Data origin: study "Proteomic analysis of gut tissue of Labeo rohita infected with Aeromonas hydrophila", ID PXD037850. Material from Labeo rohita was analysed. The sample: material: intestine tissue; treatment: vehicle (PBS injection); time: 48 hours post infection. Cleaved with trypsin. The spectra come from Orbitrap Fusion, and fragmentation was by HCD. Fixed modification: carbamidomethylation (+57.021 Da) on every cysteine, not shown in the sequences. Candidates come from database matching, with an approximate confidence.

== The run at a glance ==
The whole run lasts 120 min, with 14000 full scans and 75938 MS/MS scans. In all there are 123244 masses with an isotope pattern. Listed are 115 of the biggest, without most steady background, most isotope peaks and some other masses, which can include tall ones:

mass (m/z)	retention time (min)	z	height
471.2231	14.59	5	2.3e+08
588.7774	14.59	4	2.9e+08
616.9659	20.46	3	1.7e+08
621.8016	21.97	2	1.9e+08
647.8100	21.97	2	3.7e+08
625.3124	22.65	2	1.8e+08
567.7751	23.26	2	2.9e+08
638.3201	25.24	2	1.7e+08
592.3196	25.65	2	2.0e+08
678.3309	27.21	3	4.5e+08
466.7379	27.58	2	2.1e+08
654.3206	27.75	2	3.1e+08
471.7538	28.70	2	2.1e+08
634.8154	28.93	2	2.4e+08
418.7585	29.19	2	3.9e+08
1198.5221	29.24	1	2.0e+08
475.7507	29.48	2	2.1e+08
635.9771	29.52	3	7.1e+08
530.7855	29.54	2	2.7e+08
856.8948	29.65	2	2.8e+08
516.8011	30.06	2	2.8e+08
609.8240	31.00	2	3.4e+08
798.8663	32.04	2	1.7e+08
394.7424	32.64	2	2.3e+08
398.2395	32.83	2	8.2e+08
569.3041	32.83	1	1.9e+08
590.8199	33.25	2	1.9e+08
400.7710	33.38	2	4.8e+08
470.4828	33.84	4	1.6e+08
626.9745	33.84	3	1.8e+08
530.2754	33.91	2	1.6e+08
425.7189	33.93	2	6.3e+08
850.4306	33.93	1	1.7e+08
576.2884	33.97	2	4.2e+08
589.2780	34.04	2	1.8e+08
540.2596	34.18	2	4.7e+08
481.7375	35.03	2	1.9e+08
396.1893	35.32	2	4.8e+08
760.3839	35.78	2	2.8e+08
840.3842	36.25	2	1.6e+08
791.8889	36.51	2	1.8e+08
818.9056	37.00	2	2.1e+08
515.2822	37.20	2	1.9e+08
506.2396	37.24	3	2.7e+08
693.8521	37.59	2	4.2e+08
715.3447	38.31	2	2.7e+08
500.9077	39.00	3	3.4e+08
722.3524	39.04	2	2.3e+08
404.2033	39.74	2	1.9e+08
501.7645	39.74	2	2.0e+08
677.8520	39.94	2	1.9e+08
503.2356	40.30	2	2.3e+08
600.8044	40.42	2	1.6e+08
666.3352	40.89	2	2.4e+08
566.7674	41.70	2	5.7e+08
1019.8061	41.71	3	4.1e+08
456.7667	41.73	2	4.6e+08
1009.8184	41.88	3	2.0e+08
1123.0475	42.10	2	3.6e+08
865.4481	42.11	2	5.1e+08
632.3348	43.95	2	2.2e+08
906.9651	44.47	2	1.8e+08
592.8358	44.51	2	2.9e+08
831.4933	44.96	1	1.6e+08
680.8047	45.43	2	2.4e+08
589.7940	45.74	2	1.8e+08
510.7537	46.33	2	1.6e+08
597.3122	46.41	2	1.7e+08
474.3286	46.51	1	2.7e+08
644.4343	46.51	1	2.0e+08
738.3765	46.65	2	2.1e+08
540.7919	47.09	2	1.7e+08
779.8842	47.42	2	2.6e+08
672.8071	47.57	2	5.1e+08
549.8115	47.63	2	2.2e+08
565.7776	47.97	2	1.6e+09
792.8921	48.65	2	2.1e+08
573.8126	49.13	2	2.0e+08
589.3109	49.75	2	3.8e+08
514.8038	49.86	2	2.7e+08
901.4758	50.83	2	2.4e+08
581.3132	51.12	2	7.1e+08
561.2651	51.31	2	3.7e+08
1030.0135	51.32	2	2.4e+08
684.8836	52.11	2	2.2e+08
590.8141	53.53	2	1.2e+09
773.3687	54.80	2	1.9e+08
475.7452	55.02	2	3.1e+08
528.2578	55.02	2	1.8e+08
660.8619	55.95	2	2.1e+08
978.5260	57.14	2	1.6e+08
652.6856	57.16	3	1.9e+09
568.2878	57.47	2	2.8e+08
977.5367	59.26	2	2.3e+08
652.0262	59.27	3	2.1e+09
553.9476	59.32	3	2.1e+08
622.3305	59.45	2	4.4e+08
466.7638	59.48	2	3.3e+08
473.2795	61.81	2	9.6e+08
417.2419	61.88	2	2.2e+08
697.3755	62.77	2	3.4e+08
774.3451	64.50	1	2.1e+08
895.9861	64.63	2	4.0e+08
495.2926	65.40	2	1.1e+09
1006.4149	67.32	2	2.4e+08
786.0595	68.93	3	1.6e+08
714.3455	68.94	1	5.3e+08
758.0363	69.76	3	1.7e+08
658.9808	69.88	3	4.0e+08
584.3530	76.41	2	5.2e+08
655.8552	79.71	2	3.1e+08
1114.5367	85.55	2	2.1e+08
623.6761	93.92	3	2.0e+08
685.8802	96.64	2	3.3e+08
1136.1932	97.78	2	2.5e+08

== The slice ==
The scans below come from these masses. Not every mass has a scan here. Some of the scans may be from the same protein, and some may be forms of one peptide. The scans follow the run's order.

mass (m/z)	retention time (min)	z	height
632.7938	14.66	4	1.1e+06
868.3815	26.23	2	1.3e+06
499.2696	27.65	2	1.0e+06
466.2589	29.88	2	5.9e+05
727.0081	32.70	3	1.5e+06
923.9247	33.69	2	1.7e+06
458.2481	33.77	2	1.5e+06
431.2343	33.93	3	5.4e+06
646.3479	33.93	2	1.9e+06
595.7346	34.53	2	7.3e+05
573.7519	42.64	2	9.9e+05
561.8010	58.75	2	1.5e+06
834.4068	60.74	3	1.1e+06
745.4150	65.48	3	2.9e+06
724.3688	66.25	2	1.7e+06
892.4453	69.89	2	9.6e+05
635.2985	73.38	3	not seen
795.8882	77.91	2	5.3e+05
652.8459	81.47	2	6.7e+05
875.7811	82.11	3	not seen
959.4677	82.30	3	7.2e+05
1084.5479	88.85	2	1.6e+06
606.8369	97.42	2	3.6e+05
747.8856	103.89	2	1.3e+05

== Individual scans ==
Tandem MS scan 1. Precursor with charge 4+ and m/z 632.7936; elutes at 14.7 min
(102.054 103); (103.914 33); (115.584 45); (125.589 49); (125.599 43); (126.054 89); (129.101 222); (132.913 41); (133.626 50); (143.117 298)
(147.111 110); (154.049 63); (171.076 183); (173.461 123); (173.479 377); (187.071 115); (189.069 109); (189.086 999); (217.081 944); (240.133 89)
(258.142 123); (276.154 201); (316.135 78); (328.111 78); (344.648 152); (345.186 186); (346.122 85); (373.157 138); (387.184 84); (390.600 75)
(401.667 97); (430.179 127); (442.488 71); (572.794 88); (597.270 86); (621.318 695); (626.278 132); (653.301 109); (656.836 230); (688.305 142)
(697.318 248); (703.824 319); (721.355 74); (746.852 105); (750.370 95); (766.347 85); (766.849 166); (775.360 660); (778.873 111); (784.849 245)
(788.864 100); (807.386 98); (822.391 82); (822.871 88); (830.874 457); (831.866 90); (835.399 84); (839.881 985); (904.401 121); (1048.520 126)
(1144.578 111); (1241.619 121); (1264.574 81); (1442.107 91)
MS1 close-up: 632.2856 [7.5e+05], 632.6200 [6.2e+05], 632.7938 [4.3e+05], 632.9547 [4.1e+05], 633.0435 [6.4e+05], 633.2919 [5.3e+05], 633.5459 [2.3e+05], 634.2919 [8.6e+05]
Annotation: 102.054 Imm-E; 129.101 y(1)-18; 147.111 y(1); 572.794 y(10)^2; 621.318 y(11)^2; 656.836 y(12)^2; 721.355 y(13)^2; 835.399 y(17)^2; 1144.578 y(10); 1241.619 y(11); 1264.574 parent^2
Match: QETTGGGGGGGGGGGEAPPAGEEEEKKK [tentative, 60%]
Source protein: Density-regulated protein (H4Q32_025989, A0ABQ8MBJ7), if the peptide is right

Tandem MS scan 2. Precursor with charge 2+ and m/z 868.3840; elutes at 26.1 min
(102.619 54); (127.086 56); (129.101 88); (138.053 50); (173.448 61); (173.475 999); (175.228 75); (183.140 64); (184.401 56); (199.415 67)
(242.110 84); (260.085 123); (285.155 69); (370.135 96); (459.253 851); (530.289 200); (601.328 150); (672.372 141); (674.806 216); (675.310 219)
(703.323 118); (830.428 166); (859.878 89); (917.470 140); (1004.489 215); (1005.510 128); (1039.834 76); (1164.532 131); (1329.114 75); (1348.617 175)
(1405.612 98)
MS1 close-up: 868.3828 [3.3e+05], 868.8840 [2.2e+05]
Annotation: 129.101 y(1)-18; 242.110 internal-GPS; 260.085 b(3); 285.155 internal-AAAA; 370.135 b(5)-18; 459.253 y(5); 530.289 y(6); 601.328 y(7); 672.372 y(8); 674.806 y(15)^2; 675.310 y(15)^2 M+1; 703.323 y(16)^2; 830.428 y(10); 859.878 parent-17^2; 917.470 y(11); 1004.489 y(12); 1164.532 y(13); 1348.617 y(15); 1405.612 y(16)
Match: SGDAGPSCSSSAAAAPGSAK [firm, 99%]
Source protein: protein-serine/threonine phosphatase (H4Q32_008899, A0ABQ8M3R2)

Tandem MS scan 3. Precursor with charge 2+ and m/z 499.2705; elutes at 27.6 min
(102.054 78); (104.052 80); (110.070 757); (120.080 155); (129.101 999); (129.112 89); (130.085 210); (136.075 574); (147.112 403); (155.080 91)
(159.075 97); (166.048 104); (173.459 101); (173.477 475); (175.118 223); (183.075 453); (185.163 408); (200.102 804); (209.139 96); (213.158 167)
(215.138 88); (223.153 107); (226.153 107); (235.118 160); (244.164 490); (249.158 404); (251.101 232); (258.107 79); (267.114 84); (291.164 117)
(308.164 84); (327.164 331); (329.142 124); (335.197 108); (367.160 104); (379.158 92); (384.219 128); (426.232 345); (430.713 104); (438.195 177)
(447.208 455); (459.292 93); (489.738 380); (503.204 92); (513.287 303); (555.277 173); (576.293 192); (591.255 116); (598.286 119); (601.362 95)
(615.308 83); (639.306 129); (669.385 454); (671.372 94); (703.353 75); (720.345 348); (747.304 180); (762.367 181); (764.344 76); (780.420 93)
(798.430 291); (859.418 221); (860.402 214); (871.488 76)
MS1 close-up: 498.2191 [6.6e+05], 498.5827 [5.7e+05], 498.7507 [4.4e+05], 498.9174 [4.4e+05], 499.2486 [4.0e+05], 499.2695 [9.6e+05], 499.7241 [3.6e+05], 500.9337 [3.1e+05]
Annotation: 102.054 Imm-E; 129.101 y(1)-18; 130.085 y(1)-17; 147.112 y(1); 183.075 b(2)-17; 200.102 b(2); 226.153 y(2)-18; 244.164 y(2); 327.164 internal-PSAA; 329.142 b(3); 335.197 y(7)^2; 426.232 internal-PSAAV; 669.385 y(7); 780.420 y(8)-18; 798.430 y(8)
Match: AQEPSAAVPK [good, 90%]
Source protein: DNA polymerase delta subunit 2 (H4Q32_007029, A0ABQ8MHV9)

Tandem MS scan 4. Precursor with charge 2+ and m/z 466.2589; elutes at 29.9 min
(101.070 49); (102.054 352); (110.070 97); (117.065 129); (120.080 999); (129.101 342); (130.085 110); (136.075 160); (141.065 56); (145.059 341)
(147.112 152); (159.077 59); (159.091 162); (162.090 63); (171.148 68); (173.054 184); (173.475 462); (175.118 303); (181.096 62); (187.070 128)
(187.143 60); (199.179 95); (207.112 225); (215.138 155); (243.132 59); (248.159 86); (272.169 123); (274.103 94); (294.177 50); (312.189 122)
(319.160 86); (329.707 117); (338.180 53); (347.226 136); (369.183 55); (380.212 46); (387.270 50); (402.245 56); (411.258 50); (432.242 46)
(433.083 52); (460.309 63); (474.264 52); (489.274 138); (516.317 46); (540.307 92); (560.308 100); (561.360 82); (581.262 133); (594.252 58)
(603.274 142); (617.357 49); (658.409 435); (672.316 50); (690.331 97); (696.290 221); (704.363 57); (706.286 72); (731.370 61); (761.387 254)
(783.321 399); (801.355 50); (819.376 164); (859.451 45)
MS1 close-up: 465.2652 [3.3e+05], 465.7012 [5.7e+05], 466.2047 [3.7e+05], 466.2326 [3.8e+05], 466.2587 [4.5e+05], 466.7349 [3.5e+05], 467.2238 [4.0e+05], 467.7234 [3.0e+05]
Annotation: 102.054 Imm-E; 117.065 a(2); 129.101 y(1)-18; 130.085 y(1)-17; 145.059 b(2); 147.112 y(1); 248.159 y(2); 274.103 b(3); 329.707 y(6)^2; 347.226 y(3); 460.309 y(4); 561.360 y(5); 658.409 y(6)
Match: SGEPTIVTK [firm, 99%]
Source protein: Meprin A subunit beta-like protein (ROHU_028204, A0A498M7R7)

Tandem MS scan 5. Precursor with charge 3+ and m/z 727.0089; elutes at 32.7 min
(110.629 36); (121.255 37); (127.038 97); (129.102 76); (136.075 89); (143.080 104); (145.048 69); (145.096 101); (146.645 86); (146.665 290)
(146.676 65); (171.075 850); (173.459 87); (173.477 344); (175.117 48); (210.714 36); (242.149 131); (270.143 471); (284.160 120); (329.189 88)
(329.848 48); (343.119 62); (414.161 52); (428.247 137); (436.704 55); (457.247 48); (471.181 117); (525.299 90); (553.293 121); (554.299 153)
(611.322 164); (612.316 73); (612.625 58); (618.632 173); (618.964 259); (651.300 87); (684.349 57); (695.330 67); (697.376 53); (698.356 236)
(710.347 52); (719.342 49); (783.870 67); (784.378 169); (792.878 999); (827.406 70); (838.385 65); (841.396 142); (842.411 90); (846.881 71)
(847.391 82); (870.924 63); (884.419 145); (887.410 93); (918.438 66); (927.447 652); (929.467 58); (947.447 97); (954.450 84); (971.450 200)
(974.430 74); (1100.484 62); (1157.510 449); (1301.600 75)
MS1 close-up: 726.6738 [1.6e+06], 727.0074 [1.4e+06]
Annotation: none
Match: unidentified

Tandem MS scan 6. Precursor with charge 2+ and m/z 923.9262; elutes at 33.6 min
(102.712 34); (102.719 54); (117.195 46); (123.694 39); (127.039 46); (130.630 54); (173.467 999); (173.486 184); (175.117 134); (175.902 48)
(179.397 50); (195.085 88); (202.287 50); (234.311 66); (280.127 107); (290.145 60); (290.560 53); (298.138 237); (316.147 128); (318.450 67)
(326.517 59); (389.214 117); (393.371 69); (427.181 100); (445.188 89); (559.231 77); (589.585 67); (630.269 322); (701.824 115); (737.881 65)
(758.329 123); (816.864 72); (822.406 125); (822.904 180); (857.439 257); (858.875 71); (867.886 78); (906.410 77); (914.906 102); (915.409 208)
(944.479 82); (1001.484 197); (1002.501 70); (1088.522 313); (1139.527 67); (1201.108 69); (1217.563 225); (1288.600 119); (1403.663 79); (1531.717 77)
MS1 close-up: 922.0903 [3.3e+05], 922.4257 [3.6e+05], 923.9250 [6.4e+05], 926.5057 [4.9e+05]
Annotation: 175.117 y(1); 290.145 y(2); 298.138 b(3)-18; 316.147 b(3); 389.214 y(3); 427.181 b(4)-18; 445.188 b(4); 559.231 b(5); 630.269 b(6); 701.824 y(13)^2; 816.864 y(15)^2; 857.439 y(7); 858.875 y(16)-17^2; 914.906 parent-18^2; 915.409 parent-17^2; 944.479 y(8); 1001.484 y(9); 1088.522 y(10); 1217.563 y(11); 1288.600 y(12)
Match: (+42.01)-ATTENAESGSPENKVDR [firm, 99%]
Source protein: Density-regulated protein (H4Q32_025989, A0ABQ8MBJ7)

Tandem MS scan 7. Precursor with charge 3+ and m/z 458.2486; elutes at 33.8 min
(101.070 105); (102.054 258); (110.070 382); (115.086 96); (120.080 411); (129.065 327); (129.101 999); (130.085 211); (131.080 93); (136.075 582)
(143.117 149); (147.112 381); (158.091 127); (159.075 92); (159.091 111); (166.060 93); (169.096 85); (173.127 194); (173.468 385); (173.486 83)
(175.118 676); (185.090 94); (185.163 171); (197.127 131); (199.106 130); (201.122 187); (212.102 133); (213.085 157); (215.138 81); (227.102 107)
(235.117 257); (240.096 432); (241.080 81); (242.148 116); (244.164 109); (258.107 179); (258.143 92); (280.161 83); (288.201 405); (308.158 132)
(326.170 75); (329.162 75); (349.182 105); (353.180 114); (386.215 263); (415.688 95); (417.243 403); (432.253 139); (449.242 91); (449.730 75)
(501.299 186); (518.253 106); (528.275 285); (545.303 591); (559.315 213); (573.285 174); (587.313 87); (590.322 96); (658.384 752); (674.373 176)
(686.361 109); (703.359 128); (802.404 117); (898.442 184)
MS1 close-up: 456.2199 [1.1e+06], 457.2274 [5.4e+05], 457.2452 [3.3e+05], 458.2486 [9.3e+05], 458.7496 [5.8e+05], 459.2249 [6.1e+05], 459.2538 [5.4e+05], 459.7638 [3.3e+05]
Annotation: 101.070 Imm-Q; 102.054 Imm-E; 110.070 Imm-H; 120.080 Imm-F; 158.091 y(1)-17; 175.118 y(1); 288.201 y(2); 528.275 y(4)-17; 545.303 y(4); 658.384 y(5)
Match: NTFSKHIEQLR [speculative, 30%]
Source protein: Rho GTPase-activating 5 (ROHU_024779, A0A498MV13), if the peptide is right

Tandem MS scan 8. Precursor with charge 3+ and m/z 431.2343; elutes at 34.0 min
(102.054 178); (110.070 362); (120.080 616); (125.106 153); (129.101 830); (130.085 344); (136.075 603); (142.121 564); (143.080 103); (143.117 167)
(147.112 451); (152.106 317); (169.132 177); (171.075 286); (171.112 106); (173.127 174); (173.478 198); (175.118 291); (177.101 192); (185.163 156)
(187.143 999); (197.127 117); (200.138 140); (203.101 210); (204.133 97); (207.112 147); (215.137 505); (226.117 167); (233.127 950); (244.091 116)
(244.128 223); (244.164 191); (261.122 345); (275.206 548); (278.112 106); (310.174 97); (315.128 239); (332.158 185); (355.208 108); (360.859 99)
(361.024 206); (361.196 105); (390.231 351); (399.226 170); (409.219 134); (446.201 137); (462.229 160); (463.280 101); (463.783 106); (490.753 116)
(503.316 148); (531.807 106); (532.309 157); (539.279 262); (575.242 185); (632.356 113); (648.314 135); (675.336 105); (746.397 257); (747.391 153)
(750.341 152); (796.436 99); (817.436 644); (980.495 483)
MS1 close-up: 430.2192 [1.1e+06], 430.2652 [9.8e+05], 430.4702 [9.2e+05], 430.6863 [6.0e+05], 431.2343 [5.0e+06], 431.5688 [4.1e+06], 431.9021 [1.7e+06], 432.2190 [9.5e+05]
Annotation: 102.054 Imm-E; 129.101 y(1)-18; 130.085 y(1)-17; 136.075 Imm-Y; 147.112 y(1); 187.143 a(2); 197.127 b(2)-18; 215.137 b(2); 275.206 y(2); 315.128 internal-ANE; 332.158 internal-PYA; 390.231 y(3); 409.219 y(7)^2; 446.201 internal-PYAN; 490.753 y(8)^2; 503.316 y(4); 539.279 y(9)^2; 575.242 internal-PYANE; 632.356 y(5); 746.397 y(6); 817.436 y(7); 980.495 y(8)
Match: LTPYANEIDKK [firm, 99%]
Source protein: Isovaleryl-CoA dehydrogenase, mitochondrial (ROHU_024793, A0A498MHV3)

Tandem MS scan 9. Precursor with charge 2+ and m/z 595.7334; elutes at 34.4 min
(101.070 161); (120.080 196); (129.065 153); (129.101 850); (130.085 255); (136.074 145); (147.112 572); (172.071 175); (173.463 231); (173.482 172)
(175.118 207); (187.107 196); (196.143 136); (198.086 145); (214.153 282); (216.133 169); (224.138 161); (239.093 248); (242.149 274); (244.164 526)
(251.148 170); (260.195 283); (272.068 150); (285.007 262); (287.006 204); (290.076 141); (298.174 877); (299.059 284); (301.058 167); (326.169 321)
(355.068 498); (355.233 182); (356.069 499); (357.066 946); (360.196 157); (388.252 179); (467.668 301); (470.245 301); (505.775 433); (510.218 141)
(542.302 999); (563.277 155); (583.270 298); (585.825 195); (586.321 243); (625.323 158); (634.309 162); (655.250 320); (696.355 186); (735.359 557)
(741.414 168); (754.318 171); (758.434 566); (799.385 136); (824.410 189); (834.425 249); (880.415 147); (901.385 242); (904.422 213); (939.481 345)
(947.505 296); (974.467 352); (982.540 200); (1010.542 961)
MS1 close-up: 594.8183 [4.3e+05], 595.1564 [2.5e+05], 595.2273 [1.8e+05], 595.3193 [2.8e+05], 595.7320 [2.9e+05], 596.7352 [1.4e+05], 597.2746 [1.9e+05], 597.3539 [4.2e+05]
Annotation: 120.080 Imm-F; 129.101 y(1)-18; 130.085 y(1)-17; 147.112 y(1); 272.068 b(2)-18; 290.076 b(2); 655.250 y(5); 754.318 y(6); 901.385 y(7)
Match: ECFVCTSCK [good, 90%]
Source protein: Four and a half LIM domains 3-like protein (ROHU_016765, A0A498NIJ0)

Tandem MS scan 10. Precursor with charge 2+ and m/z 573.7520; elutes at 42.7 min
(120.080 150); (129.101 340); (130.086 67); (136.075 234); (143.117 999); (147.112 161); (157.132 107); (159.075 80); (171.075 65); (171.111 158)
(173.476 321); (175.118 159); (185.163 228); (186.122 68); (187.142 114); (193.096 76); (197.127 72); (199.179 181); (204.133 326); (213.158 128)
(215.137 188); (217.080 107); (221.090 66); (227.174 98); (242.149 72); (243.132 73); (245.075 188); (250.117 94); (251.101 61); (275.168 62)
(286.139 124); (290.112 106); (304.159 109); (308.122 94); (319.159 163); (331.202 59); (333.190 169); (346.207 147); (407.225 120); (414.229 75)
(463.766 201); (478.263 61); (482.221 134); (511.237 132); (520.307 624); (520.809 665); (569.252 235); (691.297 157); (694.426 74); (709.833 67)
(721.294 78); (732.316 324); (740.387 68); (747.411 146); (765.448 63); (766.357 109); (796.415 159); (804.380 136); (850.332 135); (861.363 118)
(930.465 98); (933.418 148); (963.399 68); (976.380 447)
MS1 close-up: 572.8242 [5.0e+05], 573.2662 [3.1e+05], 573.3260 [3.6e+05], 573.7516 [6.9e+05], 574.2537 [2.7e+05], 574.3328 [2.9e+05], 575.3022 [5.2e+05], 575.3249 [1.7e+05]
Annotation: 129.101 y(1)-18; 130.086 y(1)-17; 136.075 Imm-Y; 143.117 a(2); 147.112 y(1); 171.111 b(2); 186.122 y(2)-18; 204.133 y(2); 286.139 b(3); 319.159 y(3); 482.221 y(4); 569.252 y(5); 732.316 y(6); 861.363 y(7); 976.380 y(8)
Match: GIDEYSYDGK [firm, 99%]
Source protein: H-2 class I histocompatibility antigen, L-D alpha chain (H4Q32_005704, A0ABQ8LP89)

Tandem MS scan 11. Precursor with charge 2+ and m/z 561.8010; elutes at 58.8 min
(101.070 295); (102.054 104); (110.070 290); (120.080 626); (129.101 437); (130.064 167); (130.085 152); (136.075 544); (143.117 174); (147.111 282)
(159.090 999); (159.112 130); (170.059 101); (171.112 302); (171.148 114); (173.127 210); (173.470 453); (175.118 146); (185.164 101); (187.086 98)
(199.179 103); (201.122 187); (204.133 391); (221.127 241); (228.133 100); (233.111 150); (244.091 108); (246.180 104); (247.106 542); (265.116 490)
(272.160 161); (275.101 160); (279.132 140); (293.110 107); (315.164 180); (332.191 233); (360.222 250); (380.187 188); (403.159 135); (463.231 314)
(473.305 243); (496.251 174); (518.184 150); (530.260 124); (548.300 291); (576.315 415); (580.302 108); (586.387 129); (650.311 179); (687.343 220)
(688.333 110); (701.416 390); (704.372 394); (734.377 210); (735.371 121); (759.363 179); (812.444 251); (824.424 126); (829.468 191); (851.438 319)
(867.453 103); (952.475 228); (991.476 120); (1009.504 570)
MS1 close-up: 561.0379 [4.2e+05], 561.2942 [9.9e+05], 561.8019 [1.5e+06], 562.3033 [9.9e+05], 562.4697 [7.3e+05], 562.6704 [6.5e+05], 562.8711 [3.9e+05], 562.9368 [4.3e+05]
Annotation: 101.070 Imm-Q; 120.080 Imm-F; 129.101 y(1)-18; 130.085 y(1)-17; 143.117 a(2); 147.111 y(1); 171.112 b(2); 204.133 y(2); 272.160 b(3); 315.164 y(3)-17; 332.191 y(3); 463.231 y(4); 496.251 y(9)-18^2; 530.260 b(5)-17; 576.315 y(5); 687.343 y(6)-17; 704.372 y(6); 851.438 y(7); 952.475 y(8); 1009.504 y(9)
Match: IGTFQLMQGK [firm, 99%]
Source protein: Isovaleryl-CoA dehydrogenase, mitochondrial (ROHU_024793, A0A498MHV3)
Probably mixed in: EYQDLLNVK [z=2] - 246.180 y(2); 293.110 b(2); 360.222 y(3); 473.305 y(4); 586.387 y(5); 701.416 y(6); 829.468 y(7)

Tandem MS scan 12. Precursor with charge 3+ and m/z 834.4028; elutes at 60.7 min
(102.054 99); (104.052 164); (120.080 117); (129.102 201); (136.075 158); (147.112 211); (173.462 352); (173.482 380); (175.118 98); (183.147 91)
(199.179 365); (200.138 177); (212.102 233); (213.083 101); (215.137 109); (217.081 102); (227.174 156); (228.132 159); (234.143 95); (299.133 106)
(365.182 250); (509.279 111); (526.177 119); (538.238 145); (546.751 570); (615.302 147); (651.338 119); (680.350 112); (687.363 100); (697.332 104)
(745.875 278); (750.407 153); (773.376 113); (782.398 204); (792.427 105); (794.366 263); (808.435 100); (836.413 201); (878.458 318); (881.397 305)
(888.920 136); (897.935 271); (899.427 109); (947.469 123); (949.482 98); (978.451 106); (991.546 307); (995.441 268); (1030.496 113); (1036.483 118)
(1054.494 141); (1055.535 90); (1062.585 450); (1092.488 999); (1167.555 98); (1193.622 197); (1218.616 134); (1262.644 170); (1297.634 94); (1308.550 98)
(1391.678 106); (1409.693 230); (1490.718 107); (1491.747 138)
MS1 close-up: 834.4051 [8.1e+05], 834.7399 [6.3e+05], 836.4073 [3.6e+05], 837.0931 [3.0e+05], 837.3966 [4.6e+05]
Annotation: 102.054 Imm-E; 104.052 Imm-M; 129.102 y(1)-18; 147.112 y(1); 199.179 a(2); 212.102 internal-PN; 215.137 internal-IT; 217.081 internal-SE; 227.174 b(2); 228.132 internal-VGA; 299.133 internal-PNS; 365.182 y(3); 538.238 y(11)-17^2; 546.751 y(11)^2; 651.338 b(6); 750.407 b(7); 794.366 y(8); 878.458 b(9); 881.397 y(9); 991.546 b(10); 995.441 y(10); 1062.585 b(11); 1092.488 y(11); 1193.622 b(12); 1262.644 b(13)-18; 1308.550 y(13); 1391.678 b(14)-18; 1409.693 b(14)
Match: LITGEHVGALAMSEPNSGSDAVSMK [firm, 99%]
Source protein: Isovaleryl-CoA dehydrogenase, mitochondrial (ROHU_024793, A0A498MHV3)

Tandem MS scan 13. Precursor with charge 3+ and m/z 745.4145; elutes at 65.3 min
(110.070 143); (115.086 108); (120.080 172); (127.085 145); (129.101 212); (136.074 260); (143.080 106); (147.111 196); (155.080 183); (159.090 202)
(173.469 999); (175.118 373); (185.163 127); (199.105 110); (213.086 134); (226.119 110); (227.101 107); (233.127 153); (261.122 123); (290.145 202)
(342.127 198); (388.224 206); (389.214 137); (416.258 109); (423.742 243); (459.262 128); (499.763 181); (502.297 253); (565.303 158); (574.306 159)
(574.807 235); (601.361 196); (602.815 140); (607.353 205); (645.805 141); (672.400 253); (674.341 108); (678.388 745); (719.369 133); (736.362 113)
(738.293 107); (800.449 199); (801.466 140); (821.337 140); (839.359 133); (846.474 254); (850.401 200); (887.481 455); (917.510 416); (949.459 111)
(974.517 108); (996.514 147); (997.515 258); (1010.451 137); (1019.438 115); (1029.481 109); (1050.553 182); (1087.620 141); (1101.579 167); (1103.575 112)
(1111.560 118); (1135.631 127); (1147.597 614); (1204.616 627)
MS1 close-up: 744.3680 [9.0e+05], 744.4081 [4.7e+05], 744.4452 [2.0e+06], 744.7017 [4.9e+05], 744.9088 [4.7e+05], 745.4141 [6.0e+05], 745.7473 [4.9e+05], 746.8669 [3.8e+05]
Annotation: 110.070 Imm-H; 115.086 internal-AA-28; 127.085 internal-GP-28; 136.074 Imm-Y; 143.080 internal-AA; 155.080 internal-GP; 175.118 y(1); 233.127 internal-PY-28; 261.122 internal-PY; 290.145 y(2); 388.224 b(8)^2; 389.214 y(3); 423.742 b(9)^2; 459.262 b(10)^2; 502.297 y(4); 565.303 y(10)-18^2; 574.306 y(10)^2; 601.361 y(5); 602.815 y(11)^2; 607.353 b(6); 672.400 y(6); 678.388 b(7); 800.449 y(7); 846.474 b(9); 887.481 y(8); 917.510 b(10); 1050.553 y(9); 1087.620 b(12); 1147.597 y(10); 1204.616 y(11)
Match: IIHTAAAPAAIGPYSQAVLVDR [firm, 99%]
Source protein: 2-iminobutanoate/2-iminopropanoate deaminase (ROHU_006802, A0A498MVR4)

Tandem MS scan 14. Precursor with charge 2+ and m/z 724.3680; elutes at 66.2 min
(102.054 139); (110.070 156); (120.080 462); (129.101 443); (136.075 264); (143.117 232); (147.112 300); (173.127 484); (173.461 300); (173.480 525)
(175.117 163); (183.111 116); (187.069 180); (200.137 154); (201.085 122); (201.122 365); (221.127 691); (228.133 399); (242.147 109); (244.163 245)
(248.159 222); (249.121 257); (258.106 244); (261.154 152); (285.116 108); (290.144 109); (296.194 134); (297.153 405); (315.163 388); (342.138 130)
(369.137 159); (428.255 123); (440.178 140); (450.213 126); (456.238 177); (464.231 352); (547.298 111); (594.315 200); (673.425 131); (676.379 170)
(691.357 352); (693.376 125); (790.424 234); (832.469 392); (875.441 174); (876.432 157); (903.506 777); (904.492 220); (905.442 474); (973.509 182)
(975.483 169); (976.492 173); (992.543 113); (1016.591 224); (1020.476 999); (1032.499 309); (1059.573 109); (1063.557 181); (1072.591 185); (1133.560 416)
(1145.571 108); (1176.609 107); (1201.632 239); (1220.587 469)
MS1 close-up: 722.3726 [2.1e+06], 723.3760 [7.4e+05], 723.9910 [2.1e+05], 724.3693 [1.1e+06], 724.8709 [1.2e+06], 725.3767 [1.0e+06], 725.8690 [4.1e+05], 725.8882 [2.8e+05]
Annotation: 102.054 Imm-E; 129.101 y(1)-18; 147.112 y(1); 200.137 a(3); 228.133 b(3); 248.159 y(2); 297.153 b(4)-18; 315.163 b(4); 464.231 y(4); 691.357 y(6); 790.424 y(7); 905.442 y(8); 1020.476 y(9); 1133.560 y(10); 1220.587 y(11)
Match: GGLSLDDVNLSETK [firm, 99%]
Source protein: Meprin A subunit beta-like protein (ROHU_028204, A0A498M7R7)
Probably mixed in: GTNCIAGVLIDSTK [z=2] - 450.213 y(4); 676.379 y(6); 832.469 y(8); 903.506 y(9); 1016.591 y(10)

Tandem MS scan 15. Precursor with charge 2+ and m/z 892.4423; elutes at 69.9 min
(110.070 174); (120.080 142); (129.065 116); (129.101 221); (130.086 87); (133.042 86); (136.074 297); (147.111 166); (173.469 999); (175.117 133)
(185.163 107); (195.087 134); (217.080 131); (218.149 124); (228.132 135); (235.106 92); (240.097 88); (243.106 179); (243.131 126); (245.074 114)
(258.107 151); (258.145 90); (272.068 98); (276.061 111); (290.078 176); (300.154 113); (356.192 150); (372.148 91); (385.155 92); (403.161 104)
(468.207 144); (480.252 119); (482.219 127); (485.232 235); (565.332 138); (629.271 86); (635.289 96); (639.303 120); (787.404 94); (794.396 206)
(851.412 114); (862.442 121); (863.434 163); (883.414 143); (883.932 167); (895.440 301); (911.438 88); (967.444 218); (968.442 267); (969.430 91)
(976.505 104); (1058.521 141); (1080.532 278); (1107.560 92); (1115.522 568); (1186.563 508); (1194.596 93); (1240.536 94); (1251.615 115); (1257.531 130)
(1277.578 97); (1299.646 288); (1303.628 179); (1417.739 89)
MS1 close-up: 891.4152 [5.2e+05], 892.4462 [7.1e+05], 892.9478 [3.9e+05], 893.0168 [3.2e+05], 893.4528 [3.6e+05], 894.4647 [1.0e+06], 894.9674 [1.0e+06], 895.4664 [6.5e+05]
Annotation: 120.080 Imm-F; 129.101 y(1)-18; 130.086 y(1)-17; 136.074 Imm-Y; 147.111 y(1); 228.132 b(2); 356.192 b(3); 372.148 internal-NQE; 468.207 b(4)-17; 485.232 b(4); 565.332 y(5); 794.396 y(8); 883.932 parent-17^2; 895.440 y(9); 1058.521 y(10); 1115.522 y(11); 1186.563 y(12); 1299.646 y(13)
Match: INQELAGYTGGDASFLK [good, 90%]
Source protein: POTRA domain-containing protein (H4Q32_021831, A0ABQ8MTJ5)

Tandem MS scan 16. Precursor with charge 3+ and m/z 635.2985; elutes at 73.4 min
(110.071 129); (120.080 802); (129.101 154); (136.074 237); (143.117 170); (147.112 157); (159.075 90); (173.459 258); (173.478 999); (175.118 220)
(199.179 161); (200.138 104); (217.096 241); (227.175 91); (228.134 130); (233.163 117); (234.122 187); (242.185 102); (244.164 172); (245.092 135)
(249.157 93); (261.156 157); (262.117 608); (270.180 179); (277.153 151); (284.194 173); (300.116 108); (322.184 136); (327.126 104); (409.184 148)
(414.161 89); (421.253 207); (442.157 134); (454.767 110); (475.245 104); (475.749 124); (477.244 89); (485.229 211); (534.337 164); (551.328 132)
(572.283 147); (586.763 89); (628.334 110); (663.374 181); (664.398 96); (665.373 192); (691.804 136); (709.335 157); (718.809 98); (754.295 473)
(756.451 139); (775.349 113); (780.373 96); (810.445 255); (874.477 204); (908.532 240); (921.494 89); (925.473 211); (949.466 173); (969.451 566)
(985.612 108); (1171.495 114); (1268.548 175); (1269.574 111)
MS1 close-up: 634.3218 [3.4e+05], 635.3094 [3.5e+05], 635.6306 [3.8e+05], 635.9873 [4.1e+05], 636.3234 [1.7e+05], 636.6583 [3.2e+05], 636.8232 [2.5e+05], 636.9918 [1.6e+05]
Annotation: 110.071 Imm-H; 120.080 Imm-F; 136.074 Imm-Y; 175.118 y(1); 234.122 a(2); 245.092 b(2)-17; 262.117 b(2); 300.116 internal-PSD; 409.184 b(3); 414.161 internal-NPSD; 485.229 y(7)^2; 572.283 y(4); 691.804 y(11)^2; 709.335 y(5); 969.451 y(7); 1268.548 y(10)
Match: FNFLNPSDPYHAYYR [firm, 99%]
Source protein: DNA polymerase delta subunit 2 (H4Q32_007029, A0ABQ8MHV9)
Probably mixed in: ESQDFEIVFR [z=2] - 322.184 y(2); 421.253 y(3); 534.337 y(4); 663.374 y(5); 810.445 y(6); 925.473 y(7)

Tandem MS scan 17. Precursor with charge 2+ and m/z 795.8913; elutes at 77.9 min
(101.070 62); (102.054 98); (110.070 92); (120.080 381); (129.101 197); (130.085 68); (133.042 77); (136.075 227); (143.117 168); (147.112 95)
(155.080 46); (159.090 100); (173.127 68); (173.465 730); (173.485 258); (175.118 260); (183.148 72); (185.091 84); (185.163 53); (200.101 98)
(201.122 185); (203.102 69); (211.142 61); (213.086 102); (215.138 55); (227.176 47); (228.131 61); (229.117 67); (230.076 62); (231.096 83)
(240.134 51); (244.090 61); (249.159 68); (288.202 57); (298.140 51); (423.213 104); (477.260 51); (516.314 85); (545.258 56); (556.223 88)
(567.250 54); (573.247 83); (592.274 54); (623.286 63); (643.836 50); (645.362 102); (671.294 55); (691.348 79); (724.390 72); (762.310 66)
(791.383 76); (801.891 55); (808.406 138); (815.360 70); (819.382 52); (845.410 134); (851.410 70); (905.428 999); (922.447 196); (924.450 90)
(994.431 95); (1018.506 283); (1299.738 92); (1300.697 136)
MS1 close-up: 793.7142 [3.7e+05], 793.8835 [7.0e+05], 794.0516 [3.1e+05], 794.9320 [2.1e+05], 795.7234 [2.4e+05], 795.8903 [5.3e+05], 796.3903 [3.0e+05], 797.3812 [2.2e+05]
Annotation: 102.054 Imm-E; 120.080 Imm-F; 175.118 y(1); 203.102 a(2); 213.086 b(2)-18; 231.096 b(2); 288.202 y(2); 556.223 b(5)-17; 573.247 b(5); 905.428 y(7); 1018.506 y(8)
Match: TEDNLIPEDEFLR [tentative, 50%]
Source protein: DNA polymerase delta subunit 2 (H4Q32_007029, A0ABQ8MHV9), if the peptide is right

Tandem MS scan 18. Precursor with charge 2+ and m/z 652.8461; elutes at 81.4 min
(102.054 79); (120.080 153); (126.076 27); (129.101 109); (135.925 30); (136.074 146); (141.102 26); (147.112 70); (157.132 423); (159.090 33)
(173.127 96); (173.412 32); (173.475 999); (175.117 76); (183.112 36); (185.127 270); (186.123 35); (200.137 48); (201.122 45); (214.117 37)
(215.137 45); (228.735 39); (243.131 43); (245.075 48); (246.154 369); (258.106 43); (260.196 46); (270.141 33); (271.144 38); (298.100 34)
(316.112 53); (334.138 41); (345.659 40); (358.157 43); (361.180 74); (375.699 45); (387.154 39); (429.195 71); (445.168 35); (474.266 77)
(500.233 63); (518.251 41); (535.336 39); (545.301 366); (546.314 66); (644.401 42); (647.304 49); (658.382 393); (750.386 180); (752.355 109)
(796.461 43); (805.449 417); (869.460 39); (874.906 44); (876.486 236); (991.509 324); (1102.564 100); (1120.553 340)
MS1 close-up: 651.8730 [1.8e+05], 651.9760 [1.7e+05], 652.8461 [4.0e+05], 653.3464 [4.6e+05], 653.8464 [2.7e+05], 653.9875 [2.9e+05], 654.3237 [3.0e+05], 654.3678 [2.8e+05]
Annotation: 102.054 Imm-E; 120.080 Imm-F; 157.132 a(2); 175.117 y(1); 185.127 b(2); 215.137 internal-LE-28; 243.131 internal-LE; 245.075 internal-ED; 246.154 y(2); 298.100 internal-EDA-18; 316.112 internal-EDA; 334.138 internal-DAF; 358.157 internal-LED; 361.180 y(3); 429.195 b(4); 474.266 y(4); 500.233 b(5); 545.301 y(5); 647.304 b(6); 658.382 y(6); 805.449 y(7); 876.486 y(8); 991.509 y(9); 1120.553 y(10)
Match: ALEDAFLAIDAR [firm, 99%]
Source protein: protein-serine/threonine phosphatase (H4Q32_008899, A0ABQ8M3R2)

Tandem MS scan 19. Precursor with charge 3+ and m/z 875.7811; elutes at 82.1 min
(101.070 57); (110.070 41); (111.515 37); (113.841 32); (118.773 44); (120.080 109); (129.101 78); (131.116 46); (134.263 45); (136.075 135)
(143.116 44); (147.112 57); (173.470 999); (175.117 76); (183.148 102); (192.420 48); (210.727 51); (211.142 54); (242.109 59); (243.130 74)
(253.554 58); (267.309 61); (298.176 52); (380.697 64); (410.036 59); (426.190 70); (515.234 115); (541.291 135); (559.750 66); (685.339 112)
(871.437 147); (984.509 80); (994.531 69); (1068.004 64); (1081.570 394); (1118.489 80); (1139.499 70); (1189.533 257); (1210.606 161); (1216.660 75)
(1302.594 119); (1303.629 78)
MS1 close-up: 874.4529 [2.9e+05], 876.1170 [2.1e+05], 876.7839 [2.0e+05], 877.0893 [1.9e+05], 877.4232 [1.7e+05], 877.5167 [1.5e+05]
Annotation: 110.070 Imm-H; 129.101 y(1)-18; 136.075 Imm-Y; 147.112 y(1); 183.148 a(2); 211.142 b(2); 243.130 internal-IE; 298.176 a(3); 515.234 y(4); 541.291 y(10)^2; 685.339 y(6); 871.437 y(8); 1081.570 y(10); 1118.489 b(10); 1189.533 b(11); 1210.606 y(11)
Match: LPDNVTYEEGALIEPLSVGIHACK [good, 90%]
Source protein: Sorbitol dehydrogenase (H4Q32_001570, A0ABQ8MJ08)

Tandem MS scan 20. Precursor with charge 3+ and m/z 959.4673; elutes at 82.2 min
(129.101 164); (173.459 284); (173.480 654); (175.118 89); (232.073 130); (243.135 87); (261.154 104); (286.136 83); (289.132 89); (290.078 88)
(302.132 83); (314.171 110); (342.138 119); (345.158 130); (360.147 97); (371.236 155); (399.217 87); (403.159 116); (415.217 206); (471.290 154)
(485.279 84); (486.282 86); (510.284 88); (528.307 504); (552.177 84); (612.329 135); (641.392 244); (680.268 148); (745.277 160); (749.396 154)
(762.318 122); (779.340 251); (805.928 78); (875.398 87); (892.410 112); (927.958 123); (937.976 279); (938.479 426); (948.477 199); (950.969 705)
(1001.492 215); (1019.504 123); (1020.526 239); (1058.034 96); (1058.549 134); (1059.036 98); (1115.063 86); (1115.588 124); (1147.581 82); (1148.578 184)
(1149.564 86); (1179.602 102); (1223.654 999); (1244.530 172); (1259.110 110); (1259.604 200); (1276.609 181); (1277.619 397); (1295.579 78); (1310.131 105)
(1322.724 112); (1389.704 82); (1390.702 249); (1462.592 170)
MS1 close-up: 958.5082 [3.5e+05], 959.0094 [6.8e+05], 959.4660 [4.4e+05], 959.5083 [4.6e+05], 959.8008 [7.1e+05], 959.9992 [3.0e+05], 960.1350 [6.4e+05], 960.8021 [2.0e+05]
Annotation: 129.101 y(1)-18; 261.154 y(2); 342.138 b(4)-18; 360.147 b(4); 403.159 internal-CEL; 471.290 y(4); 528.307 y(5); 612.329 y(11)^2; 641.392 y(6); 745.277 b(7)-17; 805.928 y(14)^2; 927.958 y(16)^2; 1001.492 y(17)^2; 1058.034 y(18)^2; 1223.654 y(11); 1259.110 y(21)^2; 1259.604 y(21)^2 M+1; 1322.724 y(12)
Match: GSNTCELIFEDCKVPEENILGPLNK [good, 90%]
Source protein: Isovaleryl-CoA dehydrogenase, mitochondrial (ROHU_024793, A0A498MHV3)

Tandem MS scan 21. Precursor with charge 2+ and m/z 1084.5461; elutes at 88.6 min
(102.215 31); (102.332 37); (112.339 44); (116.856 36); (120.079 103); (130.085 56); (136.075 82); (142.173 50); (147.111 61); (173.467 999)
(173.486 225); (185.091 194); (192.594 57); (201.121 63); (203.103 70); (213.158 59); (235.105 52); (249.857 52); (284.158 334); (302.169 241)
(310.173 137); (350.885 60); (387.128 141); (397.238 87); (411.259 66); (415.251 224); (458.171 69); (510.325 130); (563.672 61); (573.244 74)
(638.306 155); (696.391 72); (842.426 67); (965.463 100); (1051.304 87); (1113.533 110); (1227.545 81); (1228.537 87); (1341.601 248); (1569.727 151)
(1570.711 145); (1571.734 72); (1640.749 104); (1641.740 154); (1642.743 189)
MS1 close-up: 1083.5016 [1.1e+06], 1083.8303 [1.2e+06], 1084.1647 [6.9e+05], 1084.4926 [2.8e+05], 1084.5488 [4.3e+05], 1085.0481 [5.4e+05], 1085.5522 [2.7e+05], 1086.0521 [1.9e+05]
Annotation: 120.079 Imm-F; 130.085 y(1)-17; 136.075 Imm-Y; 147.111 y(1); 185.091 b(2)-18; 201.121 internal-TV; 203.103 b(2); 213.158 internal-VL; 284.158 b(3)-18; 302.169 b(3); 310.173 y(2); 397.238 b(4)-18; 415.251 b(4); 510.325 b(5)-18; 638.306 y(5); 696.391 b(7)-18; 965.463 y(8); 1227.545 y(10); 1228.537 y(10) M+1; 1341.601 y(11); 1569.727 y(13); 1640.749 y(14); 1641.740 y(14) M+1; 1642.743 y(14) M+2
Match: TTVLLADINDFNNVNDVYK [firm, 99%]
Source protein: 2-iminobutanoate/2-iminopropanoate deaminase (ROHU_006802, A0A498MVR4)

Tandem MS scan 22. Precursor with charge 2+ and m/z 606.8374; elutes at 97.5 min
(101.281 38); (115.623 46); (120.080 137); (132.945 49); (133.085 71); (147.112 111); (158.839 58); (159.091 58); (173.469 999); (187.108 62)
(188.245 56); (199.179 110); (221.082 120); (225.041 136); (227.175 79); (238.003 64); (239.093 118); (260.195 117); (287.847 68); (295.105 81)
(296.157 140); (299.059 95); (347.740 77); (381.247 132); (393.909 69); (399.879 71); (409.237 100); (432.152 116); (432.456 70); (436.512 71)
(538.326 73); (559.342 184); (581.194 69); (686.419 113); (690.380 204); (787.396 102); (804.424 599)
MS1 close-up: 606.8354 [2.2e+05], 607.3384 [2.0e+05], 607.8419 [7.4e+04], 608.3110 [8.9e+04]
Annotation: 147.112 y(1); 260.195 y(2); 296.157 b(3); 381.247 a(4); 409.237 b(4); 432.152 internal-NMGE; 559.342 y(5); 690.380 y(6); 787.396 y(7)-17; 804.424 y(7)
Match: (-17.03)-QALINMGEILK [firm, 99%]
Source protein: 2-iminobutanoate/2-iminopropanoate deaminase (ROHU_006802, A0A498MVR4)

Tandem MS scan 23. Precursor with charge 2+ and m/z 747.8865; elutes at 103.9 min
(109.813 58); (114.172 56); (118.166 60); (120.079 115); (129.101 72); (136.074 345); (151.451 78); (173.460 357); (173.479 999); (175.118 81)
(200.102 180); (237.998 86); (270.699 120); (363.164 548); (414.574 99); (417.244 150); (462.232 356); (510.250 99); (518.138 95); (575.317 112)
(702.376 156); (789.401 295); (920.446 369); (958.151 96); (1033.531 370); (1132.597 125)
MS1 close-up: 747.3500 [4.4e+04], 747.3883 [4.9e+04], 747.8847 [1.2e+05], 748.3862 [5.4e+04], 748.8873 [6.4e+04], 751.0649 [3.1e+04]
Annotation: 136.074 Imm-Y; 175.118 y(1); 200.102 b(2); 363.164 b(3); 417.244 y(3); 462.232 b(4); 575.317 b(5); 702.376 y(6); 789.401 y(7); 920.446 y(8); 1033.531 y(9); 1132.597 y(10)
Match: (+43.01)-GVYVLMSGLDLER [good, 90%]
Source protein: Isovaleryl-CoA dehydrogenase, mitochondrial (ROHU_024793, A0A498MHV3)

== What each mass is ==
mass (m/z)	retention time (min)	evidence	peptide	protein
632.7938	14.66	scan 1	QETTGGGGGGGGGGGEAPPAGEEEEKKK (uncertain)	Density-regulated protein (A0ABQ8MBJ7), if the peptide is right
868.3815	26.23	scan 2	SGDAGPSCSSSAAAAPGSAK	protein-serine/threonine phosphatase (A0ABQ8M3R2)
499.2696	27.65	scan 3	AQEPSAAVPK	DNA polymerase delta subunit 2 (A0ABQ8MHV9)
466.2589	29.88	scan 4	SGEPTIVTK	Meprin A subunit beta-like protein (A0A498M7R7)
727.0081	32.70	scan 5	unknown	-
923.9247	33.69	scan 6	(+42.01)-ATTENAESGSPENKVDR	Density-regulated protein (A0ABQ8MBJ7)
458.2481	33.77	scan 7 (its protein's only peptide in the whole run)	NTFSKHIEQLR (only a guess)	Rho GTPase-activating 5 (A0A498MV13), if the peptide is right (rests on one peptide)
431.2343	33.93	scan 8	LTPYANEIDKK	Isovaleryl-CoA dehydrogenase, mitochondrial (A0A498MHV3)
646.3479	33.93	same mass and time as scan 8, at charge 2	LTPYANEIDKK	Isovaleryl-CoA dehydrogenase, mitochondrial (A0A498MHV3)
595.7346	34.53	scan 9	ECFVCTSCK	Four and a half LIM domains 3-like protein (A0A498NIJ0)
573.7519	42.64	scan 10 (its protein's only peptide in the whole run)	GIDEYSYDGK	H-2 class I histocompatibility antigen, L-D alpha chain (A0ABQ8LP89) (rests on one peptide)
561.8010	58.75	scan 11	IGTFQLMQGK	Isovaleryl-CoA dehydrogenase, mitochondrial (A0A498MHV3)
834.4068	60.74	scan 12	LITGEHVGALAMSEPNSGSDAVSMK	Isovaleryl-CoA dehydrogenase, mitochondrial (A0A498MHV3)
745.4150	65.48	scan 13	IIHTAAAPAAIGPYSQAVLVDR	2-iminobutanoate/2-iminopropanoate deaminase (A0A498MVR4)
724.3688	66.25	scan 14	GGLSLDDVNLSETK	Meprin A subunit beta-like protein (A0A498M7R7)
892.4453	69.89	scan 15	INQELAGYTGGDASFLK	POTRA domain-containing protein (A0ABQ8MTJ5)
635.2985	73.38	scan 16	FNFLNPSDPYHAYYR	DNA polymerase delta subunit 2 (A0ABQ8MHV9)
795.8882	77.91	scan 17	TEDNLIPEDEFLR (uncertain)	DNA polymerase delta subunit 2 (A0ABQ8MHV9), if the peptide is right
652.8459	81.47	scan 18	ALEDAFLAIDAR	protein-serine/threonine phosphatase (A0ABQ8M3R2)
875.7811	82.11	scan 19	LPDNVTYEEGALIEPLSVGIHACK	Sorbitol dehydrogenase (A0ABQ8MJ08)
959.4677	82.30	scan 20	GSNTCELIFEDCKVPEENILGPLNK	Isovaleryl-CoA dehydrogenase, mitochondrial (A0A498MHV3)
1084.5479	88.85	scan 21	TTVLLADINDFNNVNDVYK	2-iminobutanoate/2-iminopropanoate deaminase (A0A498MVR4)
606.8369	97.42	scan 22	(-17.03)-QALINMGEILK	2-iminobutanoate/2-iminopropanoate deaminase (A0A498MVR4)
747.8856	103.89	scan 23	(+43.01)-GVYVLMSGLDLER	Isovaleryl-CoA dehydrogenase, mitochondrial (A0A498MHV3)

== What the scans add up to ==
- Scans 2 and 18: 2 peptides of protein-serine/threonine phosphatase (H4Q32_008899, A0ABQ8M3R2). These scans cover residues 104-115 and 254-273 of its 555 residues.
- Scans 3 and 16: 2 peptides of DNA polymerase delta subunit 2 (H4Q32_007029, A0ABQ8MHV9). These scans cover residues 52-66 and 77-86 of its 1440 residues. Scan 17 may belong here too.
- Scans 4 and 14: 2 peptides of Meprin A subunit beta-like protein (ROHU_028204, A0A498M7R7). These scans cover residues 245-258 and 465-473 of its 715 residues.
- Scans 8, 11, 12, 20 and 23: 5 peptides of Isovaleryl-CoA dehydrogenase, mitochondrial (ROHU_024793, A0A498MHV3). These scans cover residues 85-95, 177-201, 269-306 and 338-347 of its 445 residues.
- Scans 13, 21 and 22: 3 peptides of 2-iminobutanoate/2-iminopropanoate deaminase (ROHU_006802, A0A498MVR4). These scans cover residues 8-29, 56-66 and 78-96 of its 135 residues.